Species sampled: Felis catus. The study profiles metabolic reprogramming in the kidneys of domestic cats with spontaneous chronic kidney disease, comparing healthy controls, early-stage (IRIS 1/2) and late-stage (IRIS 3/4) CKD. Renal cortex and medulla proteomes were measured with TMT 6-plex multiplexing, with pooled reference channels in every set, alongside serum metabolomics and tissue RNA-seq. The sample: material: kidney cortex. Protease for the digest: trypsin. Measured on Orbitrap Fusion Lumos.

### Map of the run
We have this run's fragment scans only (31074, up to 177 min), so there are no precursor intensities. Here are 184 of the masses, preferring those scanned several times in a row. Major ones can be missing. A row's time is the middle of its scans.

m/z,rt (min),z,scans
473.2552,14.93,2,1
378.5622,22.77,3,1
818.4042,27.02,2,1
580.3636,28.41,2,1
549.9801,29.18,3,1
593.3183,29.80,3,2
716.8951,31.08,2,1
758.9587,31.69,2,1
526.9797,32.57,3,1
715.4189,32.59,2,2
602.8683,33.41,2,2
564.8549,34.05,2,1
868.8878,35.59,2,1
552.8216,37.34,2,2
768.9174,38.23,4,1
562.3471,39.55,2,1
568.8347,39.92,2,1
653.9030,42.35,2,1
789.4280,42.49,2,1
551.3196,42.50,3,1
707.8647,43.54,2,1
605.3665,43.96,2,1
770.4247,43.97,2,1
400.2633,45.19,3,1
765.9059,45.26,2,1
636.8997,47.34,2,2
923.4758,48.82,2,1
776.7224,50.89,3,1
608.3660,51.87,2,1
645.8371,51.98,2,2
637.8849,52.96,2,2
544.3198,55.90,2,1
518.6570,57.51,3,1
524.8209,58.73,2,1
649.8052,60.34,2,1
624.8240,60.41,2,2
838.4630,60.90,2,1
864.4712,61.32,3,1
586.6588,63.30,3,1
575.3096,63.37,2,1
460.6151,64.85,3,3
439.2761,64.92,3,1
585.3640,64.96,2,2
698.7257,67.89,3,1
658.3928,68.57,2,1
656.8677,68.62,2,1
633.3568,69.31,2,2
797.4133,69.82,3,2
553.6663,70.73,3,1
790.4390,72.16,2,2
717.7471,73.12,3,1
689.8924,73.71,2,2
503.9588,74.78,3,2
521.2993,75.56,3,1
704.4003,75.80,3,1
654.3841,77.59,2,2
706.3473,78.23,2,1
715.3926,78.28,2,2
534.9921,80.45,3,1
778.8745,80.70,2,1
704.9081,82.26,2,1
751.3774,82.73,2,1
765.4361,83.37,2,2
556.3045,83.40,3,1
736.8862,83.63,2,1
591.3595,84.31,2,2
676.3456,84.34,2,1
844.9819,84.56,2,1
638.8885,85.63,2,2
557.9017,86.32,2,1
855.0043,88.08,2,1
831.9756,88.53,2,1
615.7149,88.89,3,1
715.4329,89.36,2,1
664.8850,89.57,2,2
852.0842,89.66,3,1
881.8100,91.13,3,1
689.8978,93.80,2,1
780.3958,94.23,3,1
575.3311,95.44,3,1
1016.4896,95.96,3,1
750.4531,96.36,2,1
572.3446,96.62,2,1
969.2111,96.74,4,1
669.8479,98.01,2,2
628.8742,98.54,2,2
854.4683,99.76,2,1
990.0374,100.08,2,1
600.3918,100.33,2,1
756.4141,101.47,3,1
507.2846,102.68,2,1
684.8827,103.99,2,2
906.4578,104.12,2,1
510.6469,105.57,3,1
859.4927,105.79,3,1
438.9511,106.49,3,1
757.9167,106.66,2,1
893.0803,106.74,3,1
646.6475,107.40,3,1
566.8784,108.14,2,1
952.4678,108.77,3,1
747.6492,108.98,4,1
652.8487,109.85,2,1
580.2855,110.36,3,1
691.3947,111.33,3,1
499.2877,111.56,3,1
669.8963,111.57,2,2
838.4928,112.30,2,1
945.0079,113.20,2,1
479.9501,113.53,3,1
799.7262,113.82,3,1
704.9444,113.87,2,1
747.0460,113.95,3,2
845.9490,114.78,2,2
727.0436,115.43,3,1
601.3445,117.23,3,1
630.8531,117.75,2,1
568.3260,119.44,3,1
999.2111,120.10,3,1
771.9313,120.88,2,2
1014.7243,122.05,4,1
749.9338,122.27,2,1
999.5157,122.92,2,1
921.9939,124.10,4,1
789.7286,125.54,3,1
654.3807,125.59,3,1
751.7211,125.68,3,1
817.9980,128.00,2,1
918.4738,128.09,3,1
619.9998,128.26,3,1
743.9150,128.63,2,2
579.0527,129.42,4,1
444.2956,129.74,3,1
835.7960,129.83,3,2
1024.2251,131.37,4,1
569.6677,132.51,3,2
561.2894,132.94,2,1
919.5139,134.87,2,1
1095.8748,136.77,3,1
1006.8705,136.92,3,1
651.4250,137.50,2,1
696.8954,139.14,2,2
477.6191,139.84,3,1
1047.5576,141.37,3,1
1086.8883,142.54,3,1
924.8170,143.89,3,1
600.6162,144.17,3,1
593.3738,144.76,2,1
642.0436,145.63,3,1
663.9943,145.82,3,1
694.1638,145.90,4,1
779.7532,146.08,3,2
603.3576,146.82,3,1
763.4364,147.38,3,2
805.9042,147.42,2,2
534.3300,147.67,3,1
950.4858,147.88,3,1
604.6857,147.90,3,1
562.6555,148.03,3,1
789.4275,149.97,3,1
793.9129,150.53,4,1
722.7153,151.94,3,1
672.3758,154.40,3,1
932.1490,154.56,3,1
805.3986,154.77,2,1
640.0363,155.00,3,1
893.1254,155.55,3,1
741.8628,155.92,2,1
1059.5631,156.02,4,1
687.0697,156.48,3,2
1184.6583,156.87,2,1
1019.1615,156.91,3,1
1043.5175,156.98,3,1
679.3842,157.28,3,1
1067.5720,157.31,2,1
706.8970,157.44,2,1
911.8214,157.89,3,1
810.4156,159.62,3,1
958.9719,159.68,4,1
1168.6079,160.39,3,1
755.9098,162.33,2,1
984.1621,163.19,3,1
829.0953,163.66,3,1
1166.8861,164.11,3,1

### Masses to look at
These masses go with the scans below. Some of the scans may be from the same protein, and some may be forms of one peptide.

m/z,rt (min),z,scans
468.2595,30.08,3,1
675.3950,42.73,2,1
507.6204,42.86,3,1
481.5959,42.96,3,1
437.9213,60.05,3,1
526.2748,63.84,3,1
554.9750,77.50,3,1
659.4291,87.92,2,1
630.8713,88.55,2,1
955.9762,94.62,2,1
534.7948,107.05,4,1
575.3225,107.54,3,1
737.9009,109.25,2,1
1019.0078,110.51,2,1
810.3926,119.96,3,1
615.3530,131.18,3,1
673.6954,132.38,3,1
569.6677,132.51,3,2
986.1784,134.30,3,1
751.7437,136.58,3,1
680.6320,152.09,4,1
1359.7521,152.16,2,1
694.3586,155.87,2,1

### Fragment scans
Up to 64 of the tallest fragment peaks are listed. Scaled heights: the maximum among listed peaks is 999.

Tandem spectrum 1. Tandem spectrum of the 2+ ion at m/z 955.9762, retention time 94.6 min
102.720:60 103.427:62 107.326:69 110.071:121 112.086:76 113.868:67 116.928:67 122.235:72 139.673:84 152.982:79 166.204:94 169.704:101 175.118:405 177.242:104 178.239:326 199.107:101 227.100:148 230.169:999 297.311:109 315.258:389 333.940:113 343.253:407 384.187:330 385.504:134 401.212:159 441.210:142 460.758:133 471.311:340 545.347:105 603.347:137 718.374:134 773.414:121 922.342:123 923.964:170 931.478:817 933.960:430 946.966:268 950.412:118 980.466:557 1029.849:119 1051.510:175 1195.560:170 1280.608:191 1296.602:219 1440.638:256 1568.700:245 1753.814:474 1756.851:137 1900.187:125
Best match: (+229.16)-IQC(+57.02)SFDASGTLTPER
ID confidence: confident
From: Olfactomedin like 3 (OLFML3, A0ABI8ADT0)
Matched peaks:
175.118: y1
401.212: y3
773.414: y7
931.478: y9
1280.608: y12
1440.638: y13
1568.700: y14
343.253: b1
471.311: b2
718.374: b4
980.466: b6
1051.510: b7
1195.560: b9
1296.602: b10
384.187: y3-NH3
315.258: a1
603.347: a3
946.966: precursor-H2O++
199.107: internal TP
227.100: internal PE
112.086: imm. R-NH3
230.169: cleaved tag

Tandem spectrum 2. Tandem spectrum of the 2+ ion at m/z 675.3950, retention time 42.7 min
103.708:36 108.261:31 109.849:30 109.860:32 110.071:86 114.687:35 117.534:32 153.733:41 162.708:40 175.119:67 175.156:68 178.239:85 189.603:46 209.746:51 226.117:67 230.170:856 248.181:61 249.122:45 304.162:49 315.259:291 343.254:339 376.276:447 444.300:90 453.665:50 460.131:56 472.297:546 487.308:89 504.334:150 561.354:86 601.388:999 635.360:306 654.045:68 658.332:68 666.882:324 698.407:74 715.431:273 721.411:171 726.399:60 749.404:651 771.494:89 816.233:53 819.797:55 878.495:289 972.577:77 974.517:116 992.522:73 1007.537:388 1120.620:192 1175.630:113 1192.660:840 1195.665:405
Best match: (+229.16)-IEYNPQK(+229.16)
ID confidence: confident
From: Sulfotransferase (LOC101091113, A0ABI7XJ22)
Matched peaks:
376.276: y1
504.334: y2
601.388: y3
715.431: y4
878.495: y5
1007.537: y6
343.254: b1
472.297: b2
635.360: b3
749.404: b4
974.517: b6
487.308: y2-NH3
698.407: y4-NH3
315.259: a1
444.300: a2
721.411: a4
666.882: precursor-NH3++
226.117: internal PQ
230.170: cleaved tag

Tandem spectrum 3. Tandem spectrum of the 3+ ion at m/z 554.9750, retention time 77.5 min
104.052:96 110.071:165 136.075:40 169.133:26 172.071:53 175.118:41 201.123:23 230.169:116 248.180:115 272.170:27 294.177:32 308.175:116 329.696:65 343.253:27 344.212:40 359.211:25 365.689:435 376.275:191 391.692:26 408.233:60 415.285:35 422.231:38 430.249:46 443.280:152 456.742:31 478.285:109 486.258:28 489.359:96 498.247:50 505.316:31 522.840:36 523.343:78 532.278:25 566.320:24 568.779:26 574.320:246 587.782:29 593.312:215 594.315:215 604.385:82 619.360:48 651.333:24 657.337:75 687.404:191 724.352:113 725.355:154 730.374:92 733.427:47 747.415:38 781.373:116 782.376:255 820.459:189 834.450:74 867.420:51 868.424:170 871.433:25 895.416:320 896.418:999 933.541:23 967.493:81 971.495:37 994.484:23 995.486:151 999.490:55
Best match: (+229.16)-TFHDISEDLK(+229.16)
ID confidence: confident
From: Transmembrane protein 245 (TMEM245, A0ABI7WJ59)
Matched peaks:
376.275: y1
489.359: y2
604.385: y3
733.427: y4
820.459: y5
933.541: y6
593.312: y8++
478.285: b2
308.175: b3++
730.374: b4
365.689: b4++
422.231: b5++
587.782: b8++
456.742: b6-H2O++
110.071: imm. H
230.169: cleaved tag

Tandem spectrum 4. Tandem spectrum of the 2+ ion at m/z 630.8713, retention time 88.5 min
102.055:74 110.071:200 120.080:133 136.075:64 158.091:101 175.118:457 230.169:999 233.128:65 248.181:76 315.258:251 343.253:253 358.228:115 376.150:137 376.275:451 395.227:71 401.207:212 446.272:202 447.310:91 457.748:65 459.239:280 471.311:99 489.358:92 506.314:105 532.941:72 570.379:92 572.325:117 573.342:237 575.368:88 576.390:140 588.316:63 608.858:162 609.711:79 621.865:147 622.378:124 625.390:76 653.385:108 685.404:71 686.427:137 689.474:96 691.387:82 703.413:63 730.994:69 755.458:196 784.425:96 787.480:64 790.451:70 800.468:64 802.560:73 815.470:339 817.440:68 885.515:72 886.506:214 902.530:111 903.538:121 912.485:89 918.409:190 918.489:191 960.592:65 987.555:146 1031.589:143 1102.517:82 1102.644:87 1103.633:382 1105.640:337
Best match: (+229.16)-LTELEATVR
ID confidence: confident
From: Dynactin subunit 2 (DCTN2, A0ABI7YXV2)
Matched peaks:
175.118: y1
446.272: y4
817.440: y7
918.489: y8
343.253: b1
573.342: b3
686.427: b4
815.470: b5
886.506: b6
987.555: b7
158.091: y1-NH3
315.258: a1
621.865: precursor-H2O++
102.055: imm. E
230.169: cleaved tag

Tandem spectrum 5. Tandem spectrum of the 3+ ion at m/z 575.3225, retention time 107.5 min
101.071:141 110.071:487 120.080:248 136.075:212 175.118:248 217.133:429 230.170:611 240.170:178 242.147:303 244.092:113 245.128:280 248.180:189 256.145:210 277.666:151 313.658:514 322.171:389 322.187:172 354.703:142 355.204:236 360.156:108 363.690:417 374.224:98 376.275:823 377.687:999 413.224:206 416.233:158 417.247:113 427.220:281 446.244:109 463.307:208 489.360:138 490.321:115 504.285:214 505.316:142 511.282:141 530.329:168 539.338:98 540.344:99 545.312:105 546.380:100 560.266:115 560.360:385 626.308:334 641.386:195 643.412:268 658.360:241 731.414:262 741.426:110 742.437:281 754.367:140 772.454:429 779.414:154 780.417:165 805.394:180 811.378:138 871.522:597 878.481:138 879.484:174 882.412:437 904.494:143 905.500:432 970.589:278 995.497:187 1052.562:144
Best match: (+229.16)-SGHDQVVELLLER
ID confidence: confident
From: Ankyrin 2 (ANK2, A0ABI7Y0V4)
Matched peaks:
175.118: y1
417.247: y3
530.329: y4
643.412: y5
772.454: y6
871.522: y7
970.589: y8
374.224: b2
511.282: b3
256.145: b3++
626.308: b4
313.658: b4++
754.367: b5
377.687: b5++
427.220: b6++
101.071: imm. Q
110.071: imm. H
230.170: cleaved tag

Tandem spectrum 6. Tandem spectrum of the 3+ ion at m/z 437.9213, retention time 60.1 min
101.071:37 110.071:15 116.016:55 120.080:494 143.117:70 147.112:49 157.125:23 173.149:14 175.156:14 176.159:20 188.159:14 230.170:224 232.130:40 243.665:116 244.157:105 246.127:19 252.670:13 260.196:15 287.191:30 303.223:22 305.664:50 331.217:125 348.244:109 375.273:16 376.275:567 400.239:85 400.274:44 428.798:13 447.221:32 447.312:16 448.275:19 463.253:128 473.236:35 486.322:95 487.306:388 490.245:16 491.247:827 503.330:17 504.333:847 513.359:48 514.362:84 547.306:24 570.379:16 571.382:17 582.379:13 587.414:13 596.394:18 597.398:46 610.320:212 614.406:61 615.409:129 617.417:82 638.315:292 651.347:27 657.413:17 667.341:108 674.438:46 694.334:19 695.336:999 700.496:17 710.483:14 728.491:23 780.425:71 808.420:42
Best match: (+229.16)-TC(+57.02)FGIQK(+229.16)
ID confidence: confident
From: Sulfotransferase (LOC101091113, A0ABI7XJ22)
Matched peaks:
376.275: y1
504.333: y2
252.670: y2++
617.417: y3
674.438: y4
331.217: b1
491.247: b2
638.315: b3
695.336: b4
808.420: b5
486.322: y2-H2O
487.306: y2-NH3
244.157: y2-NH3++
657.413: y4-NH3
473.236: b2-H2O
303.223: a1
463.253: a2
610.320: a3
667.341: a4
780.425: a5
101.071: imm. Q
120.080: imm. F
230.170: cleaved tag

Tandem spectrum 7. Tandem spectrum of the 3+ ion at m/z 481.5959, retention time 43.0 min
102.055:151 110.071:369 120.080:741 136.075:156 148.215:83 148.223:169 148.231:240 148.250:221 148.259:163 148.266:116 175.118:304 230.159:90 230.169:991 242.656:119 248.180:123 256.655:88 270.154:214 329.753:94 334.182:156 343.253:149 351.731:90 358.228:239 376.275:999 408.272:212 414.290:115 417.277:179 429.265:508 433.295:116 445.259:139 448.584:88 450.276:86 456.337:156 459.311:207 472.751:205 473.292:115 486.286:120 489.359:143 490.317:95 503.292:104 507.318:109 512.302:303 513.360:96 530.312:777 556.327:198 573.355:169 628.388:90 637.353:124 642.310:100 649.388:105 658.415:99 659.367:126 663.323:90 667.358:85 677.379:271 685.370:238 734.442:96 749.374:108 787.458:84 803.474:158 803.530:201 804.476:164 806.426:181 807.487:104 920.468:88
Best match: (+229.16)-QATFENM(+15.99)K(+229.16)
ID confidence: confident
From: Sulfotransferase (LOC101091113, A0ABI7XJ22)
Matched peaks:
376.275: y1
637.353: y3
358.228: b1
429.265: b2
530.312: b3
677.379: b4
806.426: b5
920.468: b6
459.311: y2-CH4SO
573.355: y3-CH4SO
749.374: y4-NH3
512.302: b3-H2O
659.367: b4-H2O
649.388: a4
102.055: imm. E
120.080: imm. F
230.169: cleaved tag

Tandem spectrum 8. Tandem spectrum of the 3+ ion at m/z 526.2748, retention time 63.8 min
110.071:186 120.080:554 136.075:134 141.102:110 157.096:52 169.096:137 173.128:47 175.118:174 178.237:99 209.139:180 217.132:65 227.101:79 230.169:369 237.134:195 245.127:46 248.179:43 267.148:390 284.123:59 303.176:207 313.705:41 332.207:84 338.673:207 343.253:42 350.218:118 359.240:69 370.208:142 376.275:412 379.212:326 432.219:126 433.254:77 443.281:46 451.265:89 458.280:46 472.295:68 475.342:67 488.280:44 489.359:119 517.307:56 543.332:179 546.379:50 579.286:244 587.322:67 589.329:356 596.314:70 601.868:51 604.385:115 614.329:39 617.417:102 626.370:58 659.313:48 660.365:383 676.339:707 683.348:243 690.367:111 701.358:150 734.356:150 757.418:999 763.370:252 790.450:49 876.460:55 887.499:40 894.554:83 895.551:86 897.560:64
Best match: HVITYSLSPFEQR
ID confidence: confident
From: Cytochrome b-c1 complex subunit 8 (UQCRQ, A0ABI7XWJ0)
Matched peaks:
175.118: y1
303.176: y2
432.219: y3
579.286: y4
676.339: y5
338.673: y5++
763.370: y6
876.460: y7
237.134: b2
350.218: b3
451.265: b4
614.329: b5
701.358: b6
659.313: y5-NH3
332.207: b3-H2O
433.254: b4-H2O
217.132: b4-H2O++
596.314: b5-H2O
683.348: b6-H2O
209.139: a2
245.127: internal PF
110.071: imm. H
120.080: imm. F
136.075: imm. Y

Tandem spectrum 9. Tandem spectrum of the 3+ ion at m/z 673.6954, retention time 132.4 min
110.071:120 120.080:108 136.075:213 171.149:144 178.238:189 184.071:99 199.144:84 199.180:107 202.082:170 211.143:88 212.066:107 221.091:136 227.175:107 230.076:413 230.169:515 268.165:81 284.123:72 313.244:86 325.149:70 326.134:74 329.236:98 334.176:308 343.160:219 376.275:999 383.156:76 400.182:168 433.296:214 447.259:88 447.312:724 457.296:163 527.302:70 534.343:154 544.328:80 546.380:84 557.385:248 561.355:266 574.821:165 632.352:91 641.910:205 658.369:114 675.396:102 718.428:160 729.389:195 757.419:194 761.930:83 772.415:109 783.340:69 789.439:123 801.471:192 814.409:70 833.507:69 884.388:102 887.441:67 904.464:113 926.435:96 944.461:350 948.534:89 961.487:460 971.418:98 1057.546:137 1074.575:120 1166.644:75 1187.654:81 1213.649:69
Best match: NDLGVGYLLIGDNNNAK(+229.16)
ID confidence: confident
From: Aspartate beta-hydroxylase (ASPH, A0ABI7WJA8)
Matched peaks:
376.275: y1
447.312: y2
561.355: y3
675.396: y4
789.439: y5
904.464: y6
961.487: y7
1074.575: y8
1187.654: y9
230.076: b2
343.160: b3
400.182: b4
544.328: y3-NH3
658.369: y4-NH3
772.415: y5-NH3
887.441: y6-NH3
944.461: y7-NH3
1057.546: y8-NH3
212.066: b2-H2O
325.149: b3-H2O
326.134: b3-NH3
383.156: b4-NH3
814.409: b8-H2O
202.082: a2
199.180: internal LL-CO
221.091: internal GY
227.175: internal LL
334.176: internal GYL
447.259: internal GYLL
136.075: imm. Y
230.169: cleaved tag

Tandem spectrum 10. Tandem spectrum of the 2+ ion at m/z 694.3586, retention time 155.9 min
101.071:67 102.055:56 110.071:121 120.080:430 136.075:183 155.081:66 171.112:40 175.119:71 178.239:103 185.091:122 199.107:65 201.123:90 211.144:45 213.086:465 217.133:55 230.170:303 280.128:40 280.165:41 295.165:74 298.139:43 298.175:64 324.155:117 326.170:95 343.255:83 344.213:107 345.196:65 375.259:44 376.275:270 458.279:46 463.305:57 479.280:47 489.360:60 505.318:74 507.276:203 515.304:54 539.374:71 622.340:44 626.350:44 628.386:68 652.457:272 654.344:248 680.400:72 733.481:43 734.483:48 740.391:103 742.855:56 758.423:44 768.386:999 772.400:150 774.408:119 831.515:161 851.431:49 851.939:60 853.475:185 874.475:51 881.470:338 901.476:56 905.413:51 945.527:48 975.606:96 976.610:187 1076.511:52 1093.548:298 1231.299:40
Best match: (+229.16)-NYFNLPDIY
ID confidence: confident
From: Oxysterol-binding protein (OSBPL1A, A0ABI7WE52)
Matched peaks:
295.165: y2
344.213: b1
507.276: b2
654.344: b3
768.386: b4
881.470: b5
1093.548: b7
479.280: a2
626.350: a3
740.391: a4
853.475: a5
326.170: internal LPD
120.080: imm. F
136.075: imm. Y
230.170: cleaved tag

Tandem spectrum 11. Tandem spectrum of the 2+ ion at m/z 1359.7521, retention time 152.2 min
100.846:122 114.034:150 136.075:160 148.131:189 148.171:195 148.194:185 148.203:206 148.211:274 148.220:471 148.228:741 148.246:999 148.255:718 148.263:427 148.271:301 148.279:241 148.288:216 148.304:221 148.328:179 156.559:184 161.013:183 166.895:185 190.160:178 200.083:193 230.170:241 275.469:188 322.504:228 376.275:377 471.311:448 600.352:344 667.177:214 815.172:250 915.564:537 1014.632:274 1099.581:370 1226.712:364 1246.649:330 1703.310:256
Best match: (+229.16)-GAIETYQEVASLPDVPTDLLK(+229.16) isolated at M+1
ID confidence: probable
From: Aspartate beta-hydroxylase (ASPH, A0ABI7WJA8)
Matched peaks:
376.275: y1
915.564: y6
1014.632: y7
1226.712: y9
471.311: b3
600.352: b4
136.075: imm. Y
230.170: cleaved tag

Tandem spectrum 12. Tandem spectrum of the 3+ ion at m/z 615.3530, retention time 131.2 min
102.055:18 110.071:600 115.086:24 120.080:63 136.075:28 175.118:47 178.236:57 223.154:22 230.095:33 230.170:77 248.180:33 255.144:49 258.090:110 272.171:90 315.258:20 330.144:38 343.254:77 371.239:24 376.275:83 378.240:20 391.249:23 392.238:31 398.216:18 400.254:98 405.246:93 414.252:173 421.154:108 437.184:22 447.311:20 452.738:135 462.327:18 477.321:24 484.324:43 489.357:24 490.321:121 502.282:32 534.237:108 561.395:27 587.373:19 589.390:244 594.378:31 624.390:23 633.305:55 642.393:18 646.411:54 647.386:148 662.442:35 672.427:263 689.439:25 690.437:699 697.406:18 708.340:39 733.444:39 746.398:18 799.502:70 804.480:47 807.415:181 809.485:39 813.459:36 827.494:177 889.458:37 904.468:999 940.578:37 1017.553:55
Best match: (+229.16)-LFVTHIPC(+57.02)YLVPR
ID confidence: confident
From: Sulfotransferase (LOC101091113, A0ABI7XJ22)
Matched peaks:
175.118: y1
272.171: y2
371.239: y3
484.324: y4
647.386: y5
807.415: y6
904.468: y7
452.738: y7++
1017.553: y8
343.254: b1
490.321: b2
589.390: b3
690.437: b4
827.494: b5
414.252: b5++
940.578: b6
255.144: y2-NH3
672.427: b4-H2O
809.485: b5-H2O
405.246: b5-H2O++
315.258: a1
462.327: a2
561.395: a3
662.442: a4
799.502: a5
230.095: internal PC(+57.02)-CO
258.090: internal PC(+57.02)
421.154: internal PC(+57.02)Y
437.184: internal C(+57.02)YL
534.237: internal IPC(+57.02)Y
633.305: internal PC(+57.02)YLV
110.071: imm. H
120.080: imm. F
136.075: imm. Y
230.170: cleaved tag

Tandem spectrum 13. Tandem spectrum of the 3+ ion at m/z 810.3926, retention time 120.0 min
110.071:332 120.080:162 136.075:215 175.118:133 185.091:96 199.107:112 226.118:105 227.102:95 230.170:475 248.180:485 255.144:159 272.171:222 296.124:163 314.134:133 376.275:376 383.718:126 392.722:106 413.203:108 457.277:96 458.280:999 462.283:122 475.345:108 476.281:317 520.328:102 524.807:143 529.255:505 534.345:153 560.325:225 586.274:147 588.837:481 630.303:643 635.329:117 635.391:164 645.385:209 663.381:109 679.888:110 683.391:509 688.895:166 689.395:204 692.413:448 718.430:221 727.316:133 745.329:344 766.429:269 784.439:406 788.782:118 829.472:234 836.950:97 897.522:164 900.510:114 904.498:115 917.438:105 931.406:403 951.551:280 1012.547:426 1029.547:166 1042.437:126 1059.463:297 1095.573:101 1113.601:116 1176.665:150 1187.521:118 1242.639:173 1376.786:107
Best match: (+229.16)-LDPQTLDTEQQWDTPC(+57.02)PR
ID confidence: confident
From: Olfactomedin like 3 (OLFML3, A0ABI8ADT0)
Matched peaks:
175.118: y1
272.171: y2
529.255: y4
630.303: y5
745.329: y6
931.406: y7
1059.463: y8
1187.521: y9
458.280: b2
683.391: b4
784.439: b5
897.522: b6
1012.547: b7
1113.601: b8
1242.639: b9
255.144: y2-NH3
727.316: y6-H2O
1042.437: y8-NH3
766.429: b5-H2O
199.107: internal TP
226.118: internal PQ
296.124: internal DTP-H2O
314.134: internal DTP
230.170: cleaved tag

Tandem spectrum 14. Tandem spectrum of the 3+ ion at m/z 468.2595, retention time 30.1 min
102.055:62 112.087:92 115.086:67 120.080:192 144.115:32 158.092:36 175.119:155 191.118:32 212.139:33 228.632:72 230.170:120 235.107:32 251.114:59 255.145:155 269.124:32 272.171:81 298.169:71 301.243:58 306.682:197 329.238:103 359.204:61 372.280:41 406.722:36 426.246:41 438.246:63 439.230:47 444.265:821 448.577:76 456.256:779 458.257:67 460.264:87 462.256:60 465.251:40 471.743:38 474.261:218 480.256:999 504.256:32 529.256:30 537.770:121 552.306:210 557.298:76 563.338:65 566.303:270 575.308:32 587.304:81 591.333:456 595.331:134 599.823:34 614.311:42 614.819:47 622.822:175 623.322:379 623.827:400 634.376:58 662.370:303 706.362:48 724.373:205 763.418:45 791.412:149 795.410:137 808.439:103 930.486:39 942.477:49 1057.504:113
Best match: (+229.16)-VDFAERPSPR
ID confidence: confident
From: Sulfotransferase (LOC101091113, A0ABI7XJ22)
Matched peaks:
175.119: y1
272.171: y2
359.204: y3
456.256: y4
228.632: y4++
306.682: y5++
406.722: y7++
480.256: y8++
537.770: y9++
329.238: b1
444.265: b2
591.333: b3
662.370: b4
791.412: b5
474.261: b6++
566.303: b8++
158.092: y1-NH3
255.145: y2-NH3
438.246: y4-H2O
439.230: y4-NH3
595.331: y5-NH3
298.169: y5-NH3++
724.373: y6-NH3
795.410: y7-NH3
942.477: y8-NH3
471.743: y8-NH3++
1057.504: y9-NH3
529.256: y9-NH3++
930.486: b6-NH3
465.251: b6-H2O++
557.298: b8-H2O++
301.243: a1
563.338: a3
634.376: a4
763.418: a5
462.256: precursor-H2O+++
504.256: internal FAER
102.055: imm. E
112.087: imm. R-NH3
120.080: imm. F
230.170: cleaved tag

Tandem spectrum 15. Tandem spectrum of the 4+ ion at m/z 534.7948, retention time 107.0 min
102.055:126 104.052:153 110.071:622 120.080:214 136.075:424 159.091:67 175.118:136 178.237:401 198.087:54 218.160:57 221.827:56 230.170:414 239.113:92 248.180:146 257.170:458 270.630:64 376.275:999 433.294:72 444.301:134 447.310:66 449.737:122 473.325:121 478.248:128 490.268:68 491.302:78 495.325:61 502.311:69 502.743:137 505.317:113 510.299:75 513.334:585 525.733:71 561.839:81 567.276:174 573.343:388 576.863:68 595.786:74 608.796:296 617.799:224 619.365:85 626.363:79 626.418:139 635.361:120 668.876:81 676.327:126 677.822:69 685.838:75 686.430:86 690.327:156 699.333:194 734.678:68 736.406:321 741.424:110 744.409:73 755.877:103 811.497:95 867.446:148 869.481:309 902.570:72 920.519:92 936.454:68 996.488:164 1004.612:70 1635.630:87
Best match: (+229.16)-LTEYMEHTYLIHK(+229.16)
ID confidence: confident
From: Oxysterol-binding protein (OSBPL1A, A0ABI7WE52)
Matched peaks:
376.275: y1
513.334: y2
257.170: y2++
626.418: y3
902.570: y5
502.311: y6++
635.361: y8++
444.301: b2
573.343: b3
736.406: b4
867.446: b5
996.488: b6
567.276: b7++
617.799: b8++
699.333: b9++
755.877: b10++
495.325: y2-H2O
561.839: y7-H2O++
608.796: b8-H2O++
690.327: b9-H2O++
239.113: internal HT
102.055: imm. E
104.052: imm. M
110.071: imm. H
136.075: imm. Y
230.170: cleaved tag

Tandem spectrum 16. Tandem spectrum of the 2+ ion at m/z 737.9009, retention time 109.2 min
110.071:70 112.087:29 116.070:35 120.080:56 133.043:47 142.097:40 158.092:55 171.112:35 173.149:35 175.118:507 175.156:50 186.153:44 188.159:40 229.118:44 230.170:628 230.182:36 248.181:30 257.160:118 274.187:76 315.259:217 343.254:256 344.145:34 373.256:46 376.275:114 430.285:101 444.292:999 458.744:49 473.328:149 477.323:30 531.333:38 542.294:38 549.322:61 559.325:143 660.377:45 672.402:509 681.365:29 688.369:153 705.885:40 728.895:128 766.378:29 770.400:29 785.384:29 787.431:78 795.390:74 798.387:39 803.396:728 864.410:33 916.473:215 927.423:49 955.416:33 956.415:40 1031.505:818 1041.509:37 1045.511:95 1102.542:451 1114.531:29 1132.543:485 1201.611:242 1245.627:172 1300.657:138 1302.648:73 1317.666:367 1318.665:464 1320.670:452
Best match: (+229.16)-LSEEDLDAVVR
ID confidence: confident
From: Sulfotransferase (LOC101091113, A0ABI7XJ22)
Matched peaks:
175.118: y1
274.187: y2
373.256: y3
444.292: y4
672.402: y6
787.431: y7
458.744: y8++
1045.511: y9
1132.543: y10
343.254: b1
430.285: b2
559.325: b3
688.369: b4
803.396: b5
916.473: b6
1031.505: b7
1102.542: b8
1201.611: b9
158.092: y1-NH3
257.160: y2-NH3
542.294: y5-NH3
770.400: y7-NH3
1114.531: y10-H2O
785.384: b5-H2O
315.259: a1
531.333: a3
660.377: a4
728.895: precursor-H2O++
171.112: internal AV
229.118: internal DL
344.145: internal DLD
112.087: imm. R-NH3
230.170: cleaved tag

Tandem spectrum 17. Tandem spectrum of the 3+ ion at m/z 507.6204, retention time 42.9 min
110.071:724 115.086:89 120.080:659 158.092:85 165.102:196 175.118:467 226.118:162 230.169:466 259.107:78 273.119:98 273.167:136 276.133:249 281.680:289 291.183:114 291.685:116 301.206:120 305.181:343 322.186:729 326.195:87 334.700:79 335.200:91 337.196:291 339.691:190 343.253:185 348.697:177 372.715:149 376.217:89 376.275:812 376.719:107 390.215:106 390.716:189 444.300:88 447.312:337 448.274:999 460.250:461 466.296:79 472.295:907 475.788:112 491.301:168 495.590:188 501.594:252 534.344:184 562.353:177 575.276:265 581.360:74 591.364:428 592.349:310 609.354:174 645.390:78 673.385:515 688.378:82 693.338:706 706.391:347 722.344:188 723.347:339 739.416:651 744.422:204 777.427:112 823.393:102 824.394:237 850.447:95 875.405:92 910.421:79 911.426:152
Best match: (+229.16)-AFPQAAN(+0.98)GSAK(+229.16)
ID confidence: confident
From: palmitoyl-protein hydrolase (LYPLA2, A0ABI8AN39)
Matched peaks:
376.275: y1
447.312: y2
534.344: y3
591.364: y4
706.391: y5
777.427: y6
301.206: b1
448.274: b2
673.385: b4
744.422: b5
688.378: y5-H2O
645.390: a4
120.080: imm. F
230.169: cleaved tag

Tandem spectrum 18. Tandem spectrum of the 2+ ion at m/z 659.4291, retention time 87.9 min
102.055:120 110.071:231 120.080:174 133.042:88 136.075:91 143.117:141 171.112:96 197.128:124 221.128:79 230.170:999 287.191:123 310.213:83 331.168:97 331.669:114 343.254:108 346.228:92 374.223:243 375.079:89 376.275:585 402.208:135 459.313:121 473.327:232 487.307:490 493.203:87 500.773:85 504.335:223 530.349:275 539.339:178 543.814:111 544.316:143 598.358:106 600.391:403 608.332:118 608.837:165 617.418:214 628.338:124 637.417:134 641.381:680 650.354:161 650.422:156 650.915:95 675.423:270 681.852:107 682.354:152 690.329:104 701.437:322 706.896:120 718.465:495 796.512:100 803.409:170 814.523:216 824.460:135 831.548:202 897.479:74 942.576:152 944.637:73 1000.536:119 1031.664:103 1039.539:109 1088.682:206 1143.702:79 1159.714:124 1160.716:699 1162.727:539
Best match: (+229.16)-GSLITLQK(+229.16)
ID confidence: confident
From: Aspartate beta-hydroxylase (ASPH, A0ABI7WJA8)
Matched peaks:
376.275: y1
504.335: y2
617.418: y3
718.465: y4
831.548: y5
944.637: y6
1031.664: y7
287.191: b1
374.223: b2
487.307: b3
600.391: b4
701.437: b5
814.523: b6
942.576: b7
796.512: b6-H2O
346.228: a2
459.313: a3
650.422: precursor-H2O++
650.915: precursor-NH3++
230.170: cleaved tag

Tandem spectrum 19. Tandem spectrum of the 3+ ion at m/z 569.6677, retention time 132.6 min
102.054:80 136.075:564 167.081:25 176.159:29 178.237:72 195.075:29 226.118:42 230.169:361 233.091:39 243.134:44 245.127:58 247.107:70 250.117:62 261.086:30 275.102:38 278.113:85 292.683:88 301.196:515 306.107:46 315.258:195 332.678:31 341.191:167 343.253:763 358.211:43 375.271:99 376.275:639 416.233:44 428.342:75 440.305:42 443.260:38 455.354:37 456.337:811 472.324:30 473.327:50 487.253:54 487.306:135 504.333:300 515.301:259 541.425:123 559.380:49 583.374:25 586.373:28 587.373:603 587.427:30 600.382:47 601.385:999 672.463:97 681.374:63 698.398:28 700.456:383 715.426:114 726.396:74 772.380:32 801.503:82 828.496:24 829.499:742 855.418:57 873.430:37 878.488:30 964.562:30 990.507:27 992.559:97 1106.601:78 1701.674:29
Compared with scan 2, this peptide measures about 357.21 Da heavier. Shared peaks include that scan's b1, y1, y2, y3, y4 and y5. Moved by the same mass: scan 2's b2 to 829.499 (b5 here), b3 to 992.559 (b6 here), b4 to 1106.601 (b7 here).
Best match: (+229.16)-IPFIEYNPQK(+229.16)
ID confidence: confident
From: Sulfotransferase (LOC101091113, A0ABI7XJ22)
Matched peaks:
376.275: y1
504.333: y2
601.385: y3
301.196: y3++
715.426: y4
878.488: y5
343.253: b1
440.305: b2
587.373: b3
700.456: b4
829.499: b5
992.559: b6
1106.601: b7
487.306: y2-NH3
583.374: y3-H2O
292.683: y3-NH3++
698.398: y4-NH3
990.507: y6-NH3
315.258: a1
559.380: a3
672.463: a4
801.503: a5
964.562: a6
226.118: internal PQ
243.134: internal IE
245.127: internal PF
250.117: internal YN-CO
278.113: internal YN
358.211: internal PFI
487.253: internal PFIE
102.054: imm. E
136.075: imm. Y
230.169: cleaved tag

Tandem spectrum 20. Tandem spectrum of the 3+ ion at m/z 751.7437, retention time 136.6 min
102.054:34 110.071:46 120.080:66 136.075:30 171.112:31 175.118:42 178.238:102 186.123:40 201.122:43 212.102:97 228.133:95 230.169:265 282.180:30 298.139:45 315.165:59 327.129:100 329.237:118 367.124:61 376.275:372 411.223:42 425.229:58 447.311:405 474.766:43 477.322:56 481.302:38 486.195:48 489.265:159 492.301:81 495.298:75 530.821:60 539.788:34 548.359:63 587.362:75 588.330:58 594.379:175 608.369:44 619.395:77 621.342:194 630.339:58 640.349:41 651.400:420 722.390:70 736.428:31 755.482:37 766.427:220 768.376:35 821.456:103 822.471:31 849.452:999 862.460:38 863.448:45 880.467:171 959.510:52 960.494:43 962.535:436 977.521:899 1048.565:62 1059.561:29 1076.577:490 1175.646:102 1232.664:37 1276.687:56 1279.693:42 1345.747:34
Best match: (+229.16)-VYEEVLNVTPNDGFAK(+229.16)
ID confidence: confident
From: Aspartate beta-hydroxylase (ASPH, A0ABI7WJA8)
Matched peaks:
376.275: y1
447.311: y2
594.379: y3
651.400: y4
766.427: y5
880.467: y6
977.521: y7
489.265: y7++
539.788: y8++
329.237: b1
492.301: b2
621.342: b3
849.452: b5
962.535: b6
1076.577: b7
1175.646: b8
1276.687: b9
862.460: y6-H2O
863.448: y6-NH3
959.510: y7-H2O
960.494: y7-NH3
1059.561: b7-NH3
821.456: a5
201.122: internal VT
212.102: internal PN
228.133: internal LN
315.165: internal NVT
327.129: internal PND
102.054: imm. E
120.080: imm. F
136.075: imm. Y
230.169: cleaved tag

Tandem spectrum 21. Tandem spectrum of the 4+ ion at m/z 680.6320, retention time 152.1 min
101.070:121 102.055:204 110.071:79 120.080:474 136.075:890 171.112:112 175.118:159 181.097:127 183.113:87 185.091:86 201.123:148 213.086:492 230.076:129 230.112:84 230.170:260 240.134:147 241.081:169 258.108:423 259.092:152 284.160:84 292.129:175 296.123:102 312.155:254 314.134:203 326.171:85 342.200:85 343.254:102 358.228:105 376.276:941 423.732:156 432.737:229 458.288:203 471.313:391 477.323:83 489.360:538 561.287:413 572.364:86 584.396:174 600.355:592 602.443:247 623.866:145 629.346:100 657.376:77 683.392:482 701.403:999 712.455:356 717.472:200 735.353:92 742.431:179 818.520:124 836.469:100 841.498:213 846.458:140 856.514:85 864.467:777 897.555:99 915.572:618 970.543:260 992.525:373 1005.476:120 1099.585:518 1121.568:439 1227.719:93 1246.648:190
Best match: (+229.16)-GAIETYQEVASLPDVPTDLLK(+229.16) isolated at M+2
ID confidence: confident
From: Aspartate beta-hydroxylase (ASPH, A0ABI7WJA8)
Matched peaks:
376.276: y1
489.360: y2
602.443: y3
717.472: y4
818.520: y5
915.572: y6
458.288: y6++
358.228: b2
471.313: b3
600.355: b4
701.403: b5
864.467: b6
992.525: b7
1121.568: b8
897.555: y6-H2O
683.392: b5-H2O
846.458: b6-H2O
572.364: a4
836.469: a6
171.112: internal VA
183.113: internal SL-H2O
185.091: internal PD-CO
201.123: internal SL
213.086: internal PD
230.112: internal QE-CO
258.108: internal QE
292.129: internal YQ
296.123: internal PTD-H2O
312.155: internal PDV
314.134: internal PTD
326.171: internal LPD
342.200: internal DLL
101.070: imm. Q
102.055: imm. E
136.075: imm. Y
230.170: cleaved tag

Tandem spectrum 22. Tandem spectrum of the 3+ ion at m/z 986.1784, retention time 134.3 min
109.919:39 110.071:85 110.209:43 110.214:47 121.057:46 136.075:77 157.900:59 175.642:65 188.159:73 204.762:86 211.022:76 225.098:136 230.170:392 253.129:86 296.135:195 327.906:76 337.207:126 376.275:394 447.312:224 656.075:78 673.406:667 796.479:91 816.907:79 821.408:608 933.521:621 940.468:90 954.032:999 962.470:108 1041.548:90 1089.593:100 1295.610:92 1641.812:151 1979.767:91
Best match: no peptide assigned

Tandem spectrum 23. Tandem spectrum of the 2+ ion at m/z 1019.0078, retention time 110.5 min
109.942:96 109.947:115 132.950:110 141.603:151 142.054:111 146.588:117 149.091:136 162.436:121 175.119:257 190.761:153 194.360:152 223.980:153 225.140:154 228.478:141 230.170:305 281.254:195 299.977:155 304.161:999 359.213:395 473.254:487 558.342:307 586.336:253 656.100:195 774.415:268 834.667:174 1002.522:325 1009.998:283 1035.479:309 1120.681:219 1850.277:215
Best match: (+229.16)-ENLSTVEGNFANIDER
ID confidence: probable
From: Dynactin subunit 2 (DCTN2, A0ABI7YXV2)
Matched peaks:
175.119: y1
304.161: y2
1035.479: y9
359.213: b1
473.254: b2
586.336: b3
774.415: b5
1002.522: b7
558.342: a3
1009.998: precursor-H2O++
230.170: cleaved tag

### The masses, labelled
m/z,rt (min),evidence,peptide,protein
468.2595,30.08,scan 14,(+229.16)-VDFAERPSPR,Sulfotransferase (A0ABI7XJ22)
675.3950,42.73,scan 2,(+229.16)-IEYNPQK(+229.16),Sulfotransferase (A0ABI7XJ22)
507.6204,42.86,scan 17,(+229.16)-AFPQAAN(+0.98)GSAK(+229.16),LYPLA2
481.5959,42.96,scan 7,(+229.16)-QATFENM(+15.99)K(+229.16),Sulfotransferase (A0ABI7XJ22)
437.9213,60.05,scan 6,(+229.16)-TC(+57.02)FGIQK(+229.16),Sulfotransferase (A0ABI7XJ22)
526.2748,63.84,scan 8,HVITYSLSPFEQR,UQCRQ
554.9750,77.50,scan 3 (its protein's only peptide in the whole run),(+229.16)-TFHDISEDLK(+229.16),TMEM245 (rests on one peptide)
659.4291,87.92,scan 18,(+229.16)-GSLITLQK(+229.16),ASPH
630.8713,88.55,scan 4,(+229.16)-LTELEATVR,DCTN2
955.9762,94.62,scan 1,(+229.16)-IQC(+57.02)SFDASGTLTPER,OLFML3
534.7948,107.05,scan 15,(+229.16)-LTEYMEHTYLIHK(+229.16),OSBPL1A
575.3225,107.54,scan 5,(+229.16)-SGHDQVVELLLER,ANK2
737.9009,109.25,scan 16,(+229.16)-LSEEDLDAVVR,Sulfotransferase (A0ABI7XJ22)
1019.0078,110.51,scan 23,(+229.16)-ENLSTVEGNFANIDER,DCTN2
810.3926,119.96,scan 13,(+229.16)-LDPQTLDTEQQWDTPC(+57.02)PR,OLFML3
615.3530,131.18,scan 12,(+229.16)-LFVTHIPC(+57.02)YLVPR,Sulfotransferase (A0ABI7XJ22)
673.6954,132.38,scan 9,NDLGVGYLLIGDNNNAK(+229.16),ASPH
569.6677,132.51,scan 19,(+229.16)-IPFIEYNPQK(+229.16),Sulfotransferase (A0ABI7XJ22)
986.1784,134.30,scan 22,unassigned,-
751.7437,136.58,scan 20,(+229.16)-VYEEVLNVTPNDGFAK(+229.16),ASPH
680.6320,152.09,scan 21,(+229.16)-GAIETYQEVASLPDVPTDLLK(+229.16) isolated at M+2,ASPH
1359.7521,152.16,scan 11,(+229.16)-GAIETYQEVASLPDVPTDLLK(+229.16) isolated at M+1,ASPH
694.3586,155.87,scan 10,(+229.16)-NYFNLPDIY,OSBPL1A

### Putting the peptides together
- Scans 1 and 13: 2 peptides of Olfactomedin like 3 (OLFML3, A0ABI8ADT0). These scans cover residues 281-298 and 325-339 of its 386 residues.
- Scans 2, 6, 7, 12, 14, 16 and 19: 7 peptides of Sulfotransferase (LOC101091113, A0ABI7XJ22). These scans cover residues 94-126, 224-242 and 255-261 of its 308 residues.
- Scans 4 and 23: 2 peptides of Dynactin subunit 2 (DCTN2, A0ABI7YXV2). These scans cover residues 235-243 and 384-399 of its 441 residues.
- Scans 9, 11, 18, 20 and 21: 4 peptides of Aspartate beta-hydroxylase (ASPH, A0ABI7WJA8). These scans cover residues 420-440, 458-465, 478-494 and 496-511 of its 778 residues.
- Scans 10 and 15: 2 peptides of Oxysterol-binding protein (OSBPL1A, A0ABI7WE52). These scans cover residues 580-592 and 942-950 of its 950 residues.